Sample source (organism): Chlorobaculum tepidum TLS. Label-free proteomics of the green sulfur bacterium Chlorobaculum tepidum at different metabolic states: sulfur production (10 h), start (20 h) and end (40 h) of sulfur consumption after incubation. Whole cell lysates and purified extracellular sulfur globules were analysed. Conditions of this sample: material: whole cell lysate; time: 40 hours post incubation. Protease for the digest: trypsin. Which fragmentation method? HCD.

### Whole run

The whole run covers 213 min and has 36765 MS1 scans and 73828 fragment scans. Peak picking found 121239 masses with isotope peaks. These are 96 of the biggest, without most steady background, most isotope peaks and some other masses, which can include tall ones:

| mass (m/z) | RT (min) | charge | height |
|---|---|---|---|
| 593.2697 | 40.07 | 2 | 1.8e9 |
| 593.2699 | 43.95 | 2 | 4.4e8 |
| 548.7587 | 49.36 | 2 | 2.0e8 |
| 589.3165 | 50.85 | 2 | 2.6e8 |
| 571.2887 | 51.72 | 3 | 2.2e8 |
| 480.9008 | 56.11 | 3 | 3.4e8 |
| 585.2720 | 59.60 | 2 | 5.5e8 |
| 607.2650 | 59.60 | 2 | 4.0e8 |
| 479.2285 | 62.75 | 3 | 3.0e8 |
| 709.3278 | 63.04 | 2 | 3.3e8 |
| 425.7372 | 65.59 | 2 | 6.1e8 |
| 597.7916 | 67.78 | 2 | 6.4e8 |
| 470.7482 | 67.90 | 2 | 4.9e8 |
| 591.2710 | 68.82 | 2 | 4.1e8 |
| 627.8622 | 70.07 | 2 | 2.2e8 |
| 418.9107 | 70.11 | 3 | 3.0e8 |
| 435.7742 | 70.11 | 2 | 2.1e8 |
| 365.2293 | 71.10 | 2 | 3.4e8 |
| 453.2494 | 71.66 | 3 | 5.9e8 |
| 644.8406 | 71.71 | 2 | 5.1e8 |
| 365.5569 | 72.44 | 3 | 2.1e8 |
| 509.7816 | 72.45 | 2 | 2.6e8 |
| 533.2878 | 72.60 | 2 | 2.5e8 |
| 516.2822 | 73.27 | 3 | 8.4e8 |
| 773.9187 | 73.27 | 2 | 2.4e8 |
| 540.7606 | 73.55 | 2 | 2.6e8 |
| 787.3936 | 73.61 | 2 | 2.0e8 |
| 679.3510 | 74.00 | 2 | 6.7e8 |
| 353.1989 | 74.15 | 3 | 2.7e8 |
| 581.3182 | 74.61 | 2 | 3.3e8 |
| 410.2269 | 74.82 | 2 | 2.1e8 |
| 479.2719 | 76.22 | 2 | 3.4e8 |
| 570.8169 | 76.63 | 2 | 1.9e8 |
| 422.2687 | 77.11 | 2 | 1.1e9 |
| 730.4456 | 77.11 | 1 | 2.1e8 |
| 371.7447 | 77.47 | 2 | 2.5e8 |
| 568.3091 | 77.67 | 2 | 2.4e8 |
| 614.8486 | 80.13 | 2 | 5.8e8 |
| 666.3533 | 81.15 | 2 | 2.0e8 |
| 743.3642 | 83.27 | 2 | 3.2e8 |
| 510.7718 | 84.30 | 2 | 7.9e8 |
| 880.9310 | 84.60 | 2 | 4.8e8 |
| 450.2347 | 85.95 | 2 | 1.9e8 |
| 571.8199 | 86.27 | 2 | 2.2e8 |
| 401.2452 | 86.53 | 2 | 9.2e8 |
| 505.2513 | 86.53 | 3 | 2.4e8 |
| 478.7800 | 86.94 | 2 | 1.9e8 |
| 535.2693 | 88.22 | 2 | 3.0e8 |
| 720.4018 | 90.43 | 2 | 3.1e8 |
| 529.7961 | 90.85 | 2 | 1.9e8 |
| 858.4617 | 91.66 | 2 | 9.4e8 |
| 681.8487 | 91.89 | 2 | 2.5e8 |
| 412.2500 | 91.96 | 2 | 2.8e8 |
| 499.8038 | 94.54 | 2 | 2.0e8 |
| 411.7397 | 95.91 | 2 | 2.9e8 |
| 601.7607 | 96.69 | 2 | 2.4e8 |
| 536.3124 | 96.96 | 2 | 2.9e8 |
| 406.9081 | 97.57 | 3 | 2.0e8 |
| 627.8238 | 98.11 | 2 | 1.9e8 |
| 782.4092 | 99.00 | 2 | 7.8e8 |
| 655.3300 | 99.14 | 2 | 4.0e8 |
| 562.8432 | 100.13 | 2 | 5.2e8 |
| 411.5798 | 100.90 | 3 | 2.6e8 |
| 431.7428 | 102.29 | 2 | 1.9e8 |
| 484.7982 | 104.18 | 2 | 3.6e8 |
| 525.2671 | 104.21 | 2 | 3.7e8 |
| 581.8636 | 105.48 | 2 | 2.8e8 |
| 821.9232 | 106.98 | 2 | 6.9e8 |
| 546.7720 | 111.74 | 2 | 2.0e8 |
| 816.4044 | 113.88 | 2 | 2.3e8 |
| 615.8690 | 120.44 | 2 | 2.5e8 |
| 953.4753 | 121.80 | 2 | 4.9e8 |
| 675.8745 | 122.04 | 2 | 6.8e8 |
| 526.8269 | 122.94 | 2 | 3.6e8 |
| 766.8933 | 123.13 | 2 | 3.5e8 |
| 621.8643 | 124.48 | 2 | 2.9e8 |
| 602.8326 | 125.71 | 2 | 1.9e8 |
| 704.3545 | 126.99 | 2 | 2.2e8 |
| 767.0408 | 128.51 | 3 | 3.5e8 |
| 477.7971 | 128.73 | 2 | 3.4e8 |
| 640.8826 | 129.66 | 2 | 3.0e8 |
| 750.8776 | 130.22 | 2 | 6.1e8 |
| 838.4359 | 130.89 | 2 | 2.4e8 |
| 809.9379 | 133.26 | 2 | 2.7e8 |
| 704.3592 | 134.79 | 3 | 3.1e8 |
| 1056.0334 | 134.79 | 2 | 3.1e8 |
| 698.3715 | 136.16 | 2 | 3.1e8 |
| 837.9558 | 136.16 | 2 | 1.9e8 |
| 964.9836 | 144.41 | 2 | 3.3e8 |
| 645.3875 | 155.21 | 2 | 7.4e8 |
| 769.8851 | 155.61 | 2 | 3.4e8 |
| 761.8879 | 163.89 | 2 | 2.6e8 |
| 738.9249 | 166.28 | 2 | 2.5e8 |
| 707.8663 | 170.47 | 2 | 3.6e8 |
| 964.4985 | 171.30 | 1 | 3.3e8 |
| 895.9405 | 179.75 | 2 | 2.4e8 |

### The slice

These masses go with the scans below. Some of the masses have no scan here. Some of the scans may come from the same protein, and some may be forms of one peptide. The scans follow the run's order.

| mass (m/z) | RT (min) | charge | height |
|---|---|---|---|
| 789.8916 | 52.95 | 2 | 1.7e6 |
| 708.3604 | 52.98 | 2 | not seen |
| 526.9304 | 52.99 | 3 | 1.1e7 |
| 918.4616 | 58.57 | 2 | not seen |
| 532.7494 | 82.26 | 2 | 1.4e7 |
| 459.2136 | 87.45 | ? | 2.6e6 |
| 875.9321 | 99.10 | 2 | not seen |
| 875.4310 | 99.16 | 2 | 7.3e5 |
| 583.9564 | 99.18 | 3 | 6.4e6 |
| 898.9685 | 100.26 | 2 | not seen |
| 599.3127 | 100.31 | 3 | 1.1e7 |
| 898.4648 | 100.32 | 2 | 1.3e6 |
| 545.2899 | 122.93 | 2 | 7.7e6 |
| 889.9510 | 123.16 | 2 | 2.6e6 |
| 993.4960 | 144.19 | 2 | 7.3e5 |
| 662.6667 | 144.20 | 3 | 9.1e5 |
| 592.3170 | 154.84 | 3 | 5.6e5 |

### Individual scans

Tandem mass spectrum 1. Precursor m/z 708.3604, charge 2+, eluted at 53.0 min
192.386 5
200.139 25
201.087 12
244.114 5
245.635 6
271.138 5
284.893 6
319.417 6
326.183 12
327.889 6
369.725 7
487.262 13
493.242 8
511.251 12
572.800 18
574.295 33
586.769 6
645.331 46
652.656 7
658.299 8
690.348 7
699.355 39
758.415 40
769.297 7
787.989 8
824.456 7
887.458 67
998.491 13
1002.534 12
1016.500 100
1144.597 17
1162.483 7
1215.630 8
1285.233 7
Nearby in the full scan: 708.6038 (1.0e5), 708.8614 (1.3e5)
Best match: EAAKEELASGSPAR (almost certain, 99%)
From: Outer membrane lipoprotein BamD-like domain-containing protein (CT0017, Q8KGF1)
Peak identities: 487.26 y5, 574.30 y6, 645.33 y7, 758.42 y8, 887.46 y9, 1016.50 y10, 1144.60 y11, 572.80 y11^2, 1215.63 y12, 201.09 b2, 658.30 b6, 326.18 y3-NH3, 998.49 y10-H2O, 511.25 b5-H2O, 699.36 prec-H2O^2, 200.14 int. AK

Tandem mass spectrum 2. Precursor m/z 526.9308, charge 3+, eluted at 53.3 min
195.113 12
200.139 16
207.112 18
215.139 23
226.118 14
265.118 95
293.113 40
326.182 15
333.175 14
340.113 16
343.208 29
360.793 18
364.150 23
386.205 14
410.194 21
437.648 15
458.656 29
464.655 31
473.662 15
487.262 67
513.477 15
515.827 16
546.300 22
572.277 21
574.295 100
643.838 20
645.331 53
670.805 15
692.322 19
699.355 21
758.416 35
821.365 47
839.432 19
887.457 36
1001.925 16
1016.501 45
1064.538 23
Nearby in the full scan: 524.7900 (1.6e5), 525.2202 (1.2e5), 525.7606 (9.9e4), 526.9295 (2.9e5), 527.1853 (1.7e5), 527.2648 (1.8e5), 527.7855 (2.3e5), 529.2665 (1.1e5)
Compared with scan 1, the neutral mass is about 163.06 Da heavier. Recurring here: that scan's y5, y6, y7, y8, y9 and y10. Moved by the same mass: that scan's b2 to 364.15 (b3 here), b6 to 821.37 (b7 here).
Best match: YEAAKEELASGSPAR (almost certain, 99%)
From: Outer membrane lipoprotein BamD-like domain-containing protein (CT0017, Q8KGF1)
Peak identities: 343.21 y3, 487.26 y5, 574.30 y6, 645.33 y7, 758.42 y8, 887.46 y9, 1016.50 y10, 643.84 y13^2, 293.11 b2, 364.15 b3, 692.32 b6, 821.37 b7, 326.18 y3-NH3, 207.11 y4-NH3^2, 699.36 y14-H2O^2, 265.12 a2, 200.14 int. AK

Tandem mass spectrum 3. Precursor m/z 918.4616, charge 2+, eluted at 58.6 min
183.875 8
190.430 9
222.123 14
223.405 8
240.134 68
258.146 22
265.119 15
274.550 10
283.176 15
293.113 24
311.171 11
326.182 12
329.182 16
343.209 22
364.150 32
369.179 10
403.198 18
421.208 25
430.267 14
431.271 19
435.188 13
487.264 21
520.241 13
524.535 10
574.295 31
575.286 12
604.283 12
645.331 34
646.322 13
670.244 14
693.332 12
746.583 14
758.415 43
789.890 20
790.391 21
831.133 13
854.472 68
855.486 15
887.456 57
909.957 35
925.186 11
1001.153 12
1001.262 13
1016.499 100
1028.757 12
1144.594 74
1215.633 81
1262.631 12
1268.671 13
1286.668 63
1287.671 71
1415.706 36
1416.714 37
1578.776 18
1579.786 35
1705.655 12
Compared with scan 2, this peptide measures about 257.14 Da heavier. The peaks in common include scan 2's y3, y5, y6, y7, y8, y9 and y10.
Best match: EKYEAAKEELASGSPAR (almost certain, 99%)
From: Outer membrane lipoprotein BamD-like domain-containing protein (CT0017, Q8KGF1)
Peak identities: 343.21 y3, 487.26 y5, 574.30 y6, 645.33 y7, 758.42 y8, 887.46 y9, 1016.50 y10, 1144.59 y11, 1215.63 y12, 1286.67 y13, 1415.71 y14, 1578.78 y15, 789.89 y15^2, 258.15 b2, 421.21 b3, 1262.63 b11, 326.18 y3-NH3, 240.13 b2-H2O, 403.20 b3-H2O, 265.12 int. YE-CO, 293.11 int. YE, 311.17 int. AKE-H2O, 329.18 int. AKE, 364.15 int. YEA, 435.19 int. YEAA, 790.39 y15^2 isotope, 1287.67 y13 isotope, 1416.71 y14 isotope

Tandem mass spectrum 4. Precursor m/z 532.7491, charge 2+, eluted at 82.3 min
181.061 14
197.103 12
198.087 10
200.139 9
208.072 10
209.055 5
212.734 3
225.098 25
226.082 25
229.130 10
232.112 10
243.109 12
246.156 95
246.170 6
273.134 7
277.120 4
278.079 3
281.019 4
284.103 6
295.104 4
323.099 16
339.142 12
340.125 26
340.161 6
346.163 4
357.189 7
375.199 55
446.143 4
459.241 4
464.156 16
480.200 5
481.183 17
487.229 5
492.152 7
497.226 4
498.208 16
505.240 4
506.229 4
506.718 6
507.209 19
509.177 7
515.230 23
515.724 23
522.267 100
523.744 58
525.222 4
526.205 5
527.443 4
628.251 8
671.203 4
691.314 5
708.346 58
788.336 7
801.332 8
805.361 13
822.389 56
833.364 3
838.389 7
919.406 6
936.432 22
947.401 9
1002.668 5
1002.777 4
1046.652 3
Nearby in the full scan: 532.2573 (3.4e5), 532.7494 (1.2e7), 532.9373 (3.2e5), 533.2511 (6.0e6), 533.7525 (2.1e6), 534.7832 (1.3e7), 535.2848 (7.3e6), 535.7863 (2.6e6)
Best match: QNNWFEAR (almost certain, 99%)
From: Outer membrane lipoprotein BamD-like domain-containing protein (CT0017, Q8KGF1)
Peak identities: 246.16 y2, 375.20 y3, 522.27 y4, 708.35 y5, 822.39 y6, 936.43 y7, 243.11 b2, 229.13 y2-NH3, 357.19 y3-H2O, 505.24 y4-NH3, 691.31 y5-NH3, 346.16 y5-NH3^2, 805.36 y6-NH3, 919.41 y7-NH3, 225.10 b2-H2O, 226.08 b2-NH3, 339.14 b3-H2O, 340.13 b3-NH3, 525.22 b4-H2O, 526.21 b4-NH3, 801.33 b6-H2O, 523.74 prec-H2O^2, 277.12 int. FE

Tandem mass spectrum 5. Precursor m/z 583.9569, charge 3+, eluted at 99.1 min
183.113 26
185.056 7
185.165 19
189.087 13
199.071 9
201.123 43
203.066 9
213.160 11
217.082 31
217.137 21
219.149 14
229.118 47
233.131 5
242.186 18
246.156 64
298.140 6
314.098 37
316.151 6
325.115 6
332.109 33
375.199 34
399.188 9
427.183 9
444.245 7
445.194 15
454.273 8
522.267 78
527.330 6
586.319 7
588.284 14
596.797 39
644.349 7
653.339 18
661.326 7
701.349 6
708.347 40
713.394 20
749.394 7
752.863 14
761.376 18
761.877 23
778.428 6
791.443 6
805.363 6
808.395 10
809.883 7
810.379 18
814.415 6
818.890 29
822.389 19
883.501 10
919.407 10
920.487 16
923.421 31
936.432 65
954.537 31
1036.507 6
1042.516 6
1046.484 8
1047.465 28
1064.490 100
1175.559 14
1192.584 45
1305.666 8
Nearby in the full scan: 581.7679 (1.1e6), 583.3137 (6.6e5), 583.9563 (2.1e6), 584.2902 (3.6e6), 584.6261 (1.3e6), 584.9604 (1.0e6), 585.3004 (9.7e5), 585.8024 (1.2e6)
Against scan 4, the neutral mass is about 685.37 Da heavier. The peaks in common include that scan's y2, y3, y4, y5, y6 and y7.
Best match: IDSEIKQNNWFEAR (almost certain, 99%)
From: Outer membrane lipoprotein BamD-like domain-containing protein (CT0017, Q8KGF1)
Peak identities: 246.16 y2, 375.20 y3, 522.27 y4, 708.35 y5, 822.39 y6, 936.43 y7, 1064.49 y8, 1192.58 y9, 596.80 y9^2, 1305.67 y10, 653.34 y10^2, 761.38 y12^2, 818.89 y13^2, 229.12 b2, 316.15 b3, 445.19 b4, 1042.52 b9, 752.86 b12^2, 805.36 y6-NH3, 919.41 y7-NH3, 1046.48 y8-H2O, 1047.47 y8-NH3, 1175.56 y9-NH3, 588.28 y9-NH3^2, 809.88 y13-H2O^2, 810.38 y13-NH3^2, 298.14 b3-H2O, 427.18 b4-H2O, 201.12 a2, 185.06 int. DS-H2O, 189.09 int. SE-CO, 199.07 int. SE-H2O, 203.07 int. DS, 217.08 int. SE, 242.19 int. IK, 314.10 int. DSE-H2O, 332.11 int. DSE, 761.88 y12^2 isotope
Probably mixed in: IVAGLGEGVPVR [z=2] - 213.16 b2, 527.33 y5, 713.39 y7, 883.50 y9, 954.54 y10

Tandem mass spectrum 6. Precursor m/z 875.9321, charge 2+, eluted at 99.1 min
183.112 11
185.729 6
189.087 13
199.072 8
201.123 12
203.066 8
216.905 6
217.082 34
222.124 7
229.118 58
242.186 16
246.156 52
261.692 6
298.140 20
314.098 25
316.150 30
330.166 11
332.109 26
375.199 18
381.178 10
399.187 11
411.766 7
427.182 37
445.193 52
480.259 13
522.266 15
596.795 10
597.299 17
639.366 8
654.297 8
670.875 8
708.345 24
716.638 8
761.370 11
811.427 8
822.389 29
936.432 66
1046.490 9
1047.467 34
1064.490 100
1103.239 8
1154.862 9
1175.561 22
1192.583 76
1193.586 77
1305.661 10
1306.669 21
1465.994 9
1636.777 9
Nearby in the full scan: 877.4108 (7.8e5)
Best match: IDSEIKQNNWFEAR with an M+1 precursor (almost certain, 99%)
From: Outer membrane lipoprotein BamD-like domain-containing protein (CT0017, Q8KGF1)
Peak identities: 246.16 y2, 375.20 y3, 522.27 y4, 708.35 y5, 822.39 y6, 936.43 y7, 1064.49 y8, 1192.58 y9, 596.80 y9^2, 1305.66 y10, 761.37 y12^2, 1636.78 y13, 229.12 b2, 316.15 b3, 445.19 b4, 1047.47 y8-NH3, 1175.56 y9-NH3, 298.14 b3-H2O, 427.18 b4-H2O, 201.12 a2, 189.09 int. SE-CO, 199.07 int. SE-H2O, 203.07 int. DS, 217.08 int. SE, 242.19 int. IK, 314.10 int. DSE-H2O, 330.17 int. SEI, 332.11 int. DSE, 597.30 y9^2 isotope, 1193.59 y9 isotope, 1306.67 y10 isotope

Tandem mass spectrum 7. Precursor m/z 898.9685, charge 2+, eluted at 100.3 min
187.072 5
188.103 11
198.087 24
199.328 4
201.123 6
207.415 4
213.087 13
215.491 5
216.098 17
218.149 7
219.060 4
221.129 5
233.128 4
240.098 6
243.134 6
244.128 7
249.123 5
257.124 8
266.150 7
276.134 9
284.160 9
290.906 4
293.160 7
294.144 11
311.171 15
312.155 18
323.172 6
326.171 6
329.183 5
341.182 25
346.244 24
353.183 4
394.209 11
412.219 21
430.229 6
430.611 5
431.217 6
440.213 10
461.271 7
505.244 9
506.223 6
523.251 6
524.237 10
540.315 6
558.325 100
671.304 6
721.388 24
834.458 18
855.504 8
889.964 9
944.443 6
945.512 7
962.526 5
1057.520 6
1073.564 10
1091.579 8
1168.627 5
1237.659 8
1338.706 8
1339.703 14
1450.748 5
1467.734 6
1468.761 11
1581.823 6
Best match: QSIETFQQLYPDKAK with an M+1 precursor (almost certain, 99%)
From: Outer membrane lipoprotein BamD-like domain-containing protein (CT0017, Q8KGF1)
Peak identities: 218.15 y2, 346.24 y3, 461.27 y4, 558.33 y5, 721.39 y6, 962.53 y8, 1237.66 y10, 1338.71 y11, 1467.73 y12, 216.10 b2, 329.18 b3, 201.12 y2-NH3, 540.32 y5-H2O, 945.51 y8-NH3, 1073.56 y9-NH3, 198.09 b2-H2O, 311.17 b3-H2O, 312.16 b3-NH3, 440.21 b4-H2O, 944.44 b8-H2O, 1057.52 b9-H2O, 188.10 a2, 213.09 int. PD, 221.13 int. TF-CO, 243.13 int. IE, 244.13 int. DK, 249.12 int. TF, 257.12 int. QQ, 276.13 int. FQ, 341.18 int. PDK, 412.22 int. PDKA, 505.24 int. TFQQ, 506.22 int. ETFQ, 1339.70 y11 isotope

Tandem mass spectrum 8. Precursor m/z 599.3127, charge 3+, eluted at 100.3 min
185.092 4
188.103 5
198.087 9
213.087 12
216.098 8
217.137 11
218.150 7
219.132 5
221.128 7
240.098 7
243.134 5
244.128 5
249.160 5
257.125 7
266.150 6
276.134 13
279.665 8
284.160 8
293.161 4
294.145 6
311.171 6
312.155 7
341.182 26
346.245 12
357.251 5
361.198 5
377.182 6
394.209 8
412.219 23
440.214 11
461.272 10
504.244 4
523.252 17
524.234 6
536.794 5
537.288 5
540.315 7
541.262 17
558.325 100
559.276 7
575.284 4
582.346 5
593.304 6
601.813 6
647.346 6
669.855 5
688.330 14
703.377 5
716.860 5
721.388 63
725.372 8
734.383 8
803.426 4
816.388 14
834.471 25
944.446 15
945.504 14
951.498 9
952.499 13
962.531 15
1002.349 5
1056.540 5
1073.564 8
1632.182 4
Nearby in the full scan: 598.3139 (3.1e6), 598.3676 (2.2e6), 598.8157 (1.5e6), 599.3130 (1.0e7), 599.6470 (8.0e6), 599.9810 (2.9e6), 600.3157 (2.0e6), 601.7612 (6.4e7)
Best match: QSIETFQQLYPDKAK (almost certain, 99%)
From: Outer membrane lipoprotein BamD-like domain-containing protein (CT0017, Q8KGF1)
Peak identities: 218.15 y2, 346.25 y3, 461.27 y4, 558.33 y5, 279.67 y5^2, 721.39 y6, 361.20 y6^2, 834.47 y7, 962.53 y8, 669.86 y11^2, 734.38 y12^2, 216.10 b2, 559.28 b5, 540.32 y5-H2O, 703.38 y6-H2O, 945.50 y8-NH3, 1073.56 y9-NH3, 536.79 y9-H2O^2, 537.29 y9-NH3^2, 725.37 y12-H2O^2, 198.09 b2-H2O, 311.17 b3-H2O, 312.16 b3-NH3, 440.21 b4-H2O, 541.26 b5-H2O, 688.33 b6-H2O, 816.39 b7-H2O, 944.45 b8-H2O, 188.10 a2, 593.30 prec-H2O^3, 185.09 int. PD-CO, 213.09 int. PD, 243.13 int. IE, 244.13 int. DK, 257.13 int. QQ, 276.13 int. FQ, 341.18 int. PDK, 377.18 int. TFQ, 412.22 int. PDKA, 504.24 int. YPDK

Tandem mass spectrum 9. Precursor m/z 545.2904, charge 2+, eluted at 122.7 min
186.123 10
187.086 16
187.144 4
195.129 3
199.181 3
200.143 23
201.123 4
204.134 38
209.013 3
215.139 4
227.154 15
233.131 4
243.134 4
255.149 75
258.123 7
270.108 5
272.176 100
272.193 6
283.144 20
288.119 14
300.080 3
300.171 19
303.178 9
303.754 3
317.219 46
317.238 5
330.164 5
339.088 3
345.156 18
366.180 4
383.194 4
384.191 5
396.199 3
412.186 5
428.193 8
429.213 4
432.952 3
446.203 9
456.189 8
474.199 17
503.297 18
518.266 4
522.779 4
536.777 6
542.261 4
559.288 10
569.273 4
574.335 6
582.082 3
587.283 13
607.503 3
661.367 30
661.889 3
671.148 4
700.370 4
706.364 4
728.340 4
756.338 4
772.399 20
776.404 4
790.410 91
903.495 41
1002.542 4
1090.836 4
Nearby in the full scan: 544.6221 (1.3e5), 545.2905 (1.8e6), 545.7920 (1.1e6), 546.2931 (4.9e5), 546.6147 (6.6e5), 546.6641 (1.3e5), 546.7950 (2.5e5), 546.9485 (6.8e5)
Best match: WLESAWIGK (almost certain, 99%)
From: Outer membrane lipoprotein BamD-like domain-containing protein (CT0017, Q8KGF1)
Peak identities: 204.13 y2, 317.22 y3, 503.30 y4, 574.34 y5, 661.37 y6, 790.41 y7, 903.50 y8, 300.17 b2, 429.21 b3, 587.28 b5, 186.12 y2-H2O, 772.40 y7-H2O, 569.27 b5-H2O, 272.18 a2, 559.29 a5, 536.78 prec-NH3^2, 215.14 int. LE-CO, 243.13 int. LE, 258.12 int. AW, 270.11 int. ESA-H2O, 288.12 int. ESA, 330.16 int. LES, 345.16 int. SAW, 474.20 int. ESAW

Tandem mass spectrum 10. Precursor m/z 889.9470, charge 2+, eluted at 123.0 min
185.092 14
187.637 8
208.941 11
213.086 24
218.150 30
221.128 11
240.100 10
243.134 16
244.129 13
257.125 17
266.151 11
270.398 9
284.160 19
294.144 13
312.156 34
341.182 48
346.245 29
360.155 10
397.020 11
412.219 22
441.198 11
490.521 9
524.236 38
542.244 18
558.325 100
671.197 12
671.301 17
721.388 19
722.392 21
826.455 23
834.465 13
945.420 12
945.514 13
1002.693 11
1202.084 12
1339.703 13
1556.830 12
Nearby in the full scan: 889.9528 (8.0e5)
Compared with scan 8, the neutral mass is about 17.04 Da lighter. Recurring here: scan 8's y2, y3, y5, y6 and y7. Shifted by that mass: that scan's b5 to 542.24.
Best match: (pyro)-QSIETFQQLYPDKAK (highly likely, 90%)
From: Outer membrane lipoprotein BamD-like domain-containing protein (CT0017, Q8KGF1)
Peak identities: 218.15 y2, 346.25 y3, 558.33 y5, 721.39 y6, 834.47 y7, 312.16 b3, 441.20 b4, 542.24 b5, 294.14 b3-H2O, 524.24 b5-H2O, 671.30 b6-H2O, 284.16 a3, 185.09 int. PD-CO, 213.09 int. PD, 243.13 int. IE, 244.13 int. DK, 257.13 int. QQ, 341.18 int. PDK, 412.22 int. PDKA

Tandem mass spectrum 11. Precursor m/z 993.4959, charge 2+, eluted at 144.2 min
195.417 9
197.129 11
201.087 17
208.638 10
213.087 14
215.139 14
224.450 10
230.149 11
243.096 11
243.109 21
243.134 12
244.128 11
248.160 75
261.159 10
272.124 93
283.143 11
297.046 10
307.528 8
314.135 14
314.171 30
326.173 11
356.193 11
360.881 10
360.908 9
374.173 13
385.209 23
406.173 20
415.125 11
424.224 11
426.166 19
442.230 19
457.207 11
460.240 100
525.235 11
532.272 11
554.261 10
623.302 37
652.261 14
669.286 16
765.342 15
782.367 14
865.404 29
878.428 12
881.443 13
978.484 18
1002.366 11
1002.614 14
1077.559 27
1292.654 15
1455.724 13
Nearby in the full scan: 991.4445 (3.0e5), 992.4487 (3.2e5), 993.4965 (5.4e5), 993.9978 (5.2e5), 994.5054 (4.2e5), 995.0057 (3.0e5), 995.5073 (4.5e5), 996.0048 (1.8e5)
Best match: AAEIFYDVVINQYPDTK (almost certain, 99%)
From: Outer membrane lipoprotein BamD-like domain-containing protein (CT0017, Q8KGF1)
Peak identities: 248.16 y2, 460.24 y4, 623.30 y5, 865.40 y7, 978.48 y8, 1077.56 y9, 272.12 b3, 385.21 b4, 532.27 b5, 230.15 y2-H2O, 442.23 y4-H2O, 244.13 a3, 201.09 int. AE, 213.09 int. PD, 215.14 int. EI-CO, 243.11 int. NQ, 243.13 int. EI, 261.16 int. IF, 314.14 int. PDT, 314.17 int. AEI, 356.19 int. INQ, 406.17 int. NQY, 424.22 int. IFY, 426.17 int. FYD, 525.24 int. FYDV

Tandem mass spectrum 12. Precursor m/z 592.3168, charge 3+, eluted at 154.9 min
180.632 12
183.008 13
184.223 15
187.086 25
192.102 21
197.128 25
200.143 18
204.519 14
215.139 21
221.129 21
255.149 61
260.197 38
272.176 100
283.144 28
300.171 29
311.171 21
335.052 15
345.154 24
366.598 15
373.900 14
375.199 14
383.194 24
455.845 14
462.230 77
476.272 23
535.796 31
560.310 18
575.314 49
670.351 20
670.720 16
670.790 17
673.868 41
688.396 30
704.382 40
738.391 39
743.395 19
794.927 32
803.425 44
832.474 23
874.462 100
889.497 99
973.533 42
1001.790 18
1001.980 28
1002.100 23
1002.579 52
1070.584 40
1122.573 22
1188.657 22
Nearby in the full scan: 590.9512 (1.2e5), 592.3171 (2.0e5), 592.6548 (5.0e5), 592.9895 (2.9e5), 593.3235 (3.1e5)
Relative to scan 9, the neutral mass is about 685.36 Da heavier. Shared peaks include scan 9's b2. Moved by the same mass: that scan's y2 to 889.50 (y8 here), y3 to 1002.58 (y9 here), y4 to 1188.66 (y10 here).
Best match: WLESAWIGKIDSEIK (almost certain, 99%)
From: Outer membrane lipoprotein BamD-like domain-containing protein (CT0017, Q8KGF1)
Peak identities: 260.20 y2, 476.27 y4, 704.38 y6, 832.47 y7, 889.50 y8, 1002.58 y9, 1188.66 y10, 673.87 y12^2, 738.39 y13^2, 794.93 y14^2, 300.17 b2, 272.18 a2, 345.15 int. SAW

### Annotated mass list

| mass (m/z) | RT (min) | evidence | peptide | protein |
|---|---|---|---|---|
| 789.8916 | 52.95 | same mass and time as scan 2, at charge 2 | YEAAKEELASGSPAR | Outer membrane lipoprotein BamD-like domain-containing protein (Q8KGF1) |
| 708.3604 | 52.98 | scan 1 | EAAKEELASGSPAR | Outer membrane lipoprotein BamD-like domain-containing protein (Q8KGF1) |
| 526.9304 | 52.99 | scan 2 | YEAAKEELASGSPAR | Outer membrane lipoprotein BamD-like domain-containing protein (Q8KGF1) |
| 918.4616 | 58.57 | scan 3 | EKYEAAKEELASGSPAR | Outer membrane lipoprotein BamD-like domain-containing protein (Q8KGF1) |
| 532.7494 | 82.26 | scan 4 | QNNWFEAR | Outer membrane lipoprotein BamD-like domain-containing protein (Q8KGF1) |
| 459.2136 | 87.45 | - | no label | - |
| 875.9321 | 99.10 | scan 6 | IDSEIKQNNWFEAR with an M+1 precursor | Outer membrane lipoprotein BamD-like domain-containing protein (Q8KGF1) |
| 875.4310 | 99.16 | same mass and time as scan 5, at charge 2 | IDSEIKQNNWFEAR | Outer membrane lipoprotein BamD-like domain-containing protein (Q8KGF1) |
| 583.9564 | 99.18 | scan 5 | IDSEIKQNNWFEAR | Outer membrane lipoprotein BamD-like domain-containing protein (Q8KGF1) |
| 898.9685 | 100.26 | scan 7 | QSIETFQQLYPDKAK with an M+1 precursor | Outer membrane lipoprotein BamD-like domain-containing protein (Q8KGF1) |
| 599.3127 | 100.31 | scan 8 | QSIETFQQLYPDKAK | Outer membrane lipoprotein BamD-like domain-containing protein (Q8KGF1) |
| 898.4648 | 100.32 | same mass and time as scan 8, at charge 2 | QSIETFQQLYPDKAK | Outer membrane lipoprotein BamD-like domain-containing protein (Q8KGF1) |
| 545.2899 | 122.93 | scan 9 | WLESAWIGK | Outer membrane lipoprotein BamD-like domain-containing protein (Q8KGF1) |
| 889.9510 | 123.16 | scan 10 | (pyro)-QSIETFQQLYPDKAK | Outer membrane lipoprotein BamD-like domain-containing protein (Q8KGF1) |
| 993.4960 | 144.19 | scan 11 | AAEIFYDVVINQYPDTK | Outer membrane lipoprotein BamD-like domain-containing protein (Q8KGF1) |
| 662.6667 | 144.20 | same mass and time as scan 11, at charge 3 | AAEIFYDVVINQYPDTK | Outer membrane lipoprotein BamD-like domain-containing protein (Q8KGF1) |
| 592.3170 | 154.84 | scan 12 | WLESAWIGKIDSEIK | Outer membrane lipoprotein BamD-like domain-containing protein (Q8KGF1) |

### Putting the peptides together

- Scans 1, 2, 3, 4, 5, 6, 7, 8, 9, 10, 11 and 12: 9 peptides of Outer membrane lipoprotein BamD-like domain-containing protein (CT0017, Q8KGF1). These scans cover residues 257-273 and 305-359 of its 382 residues.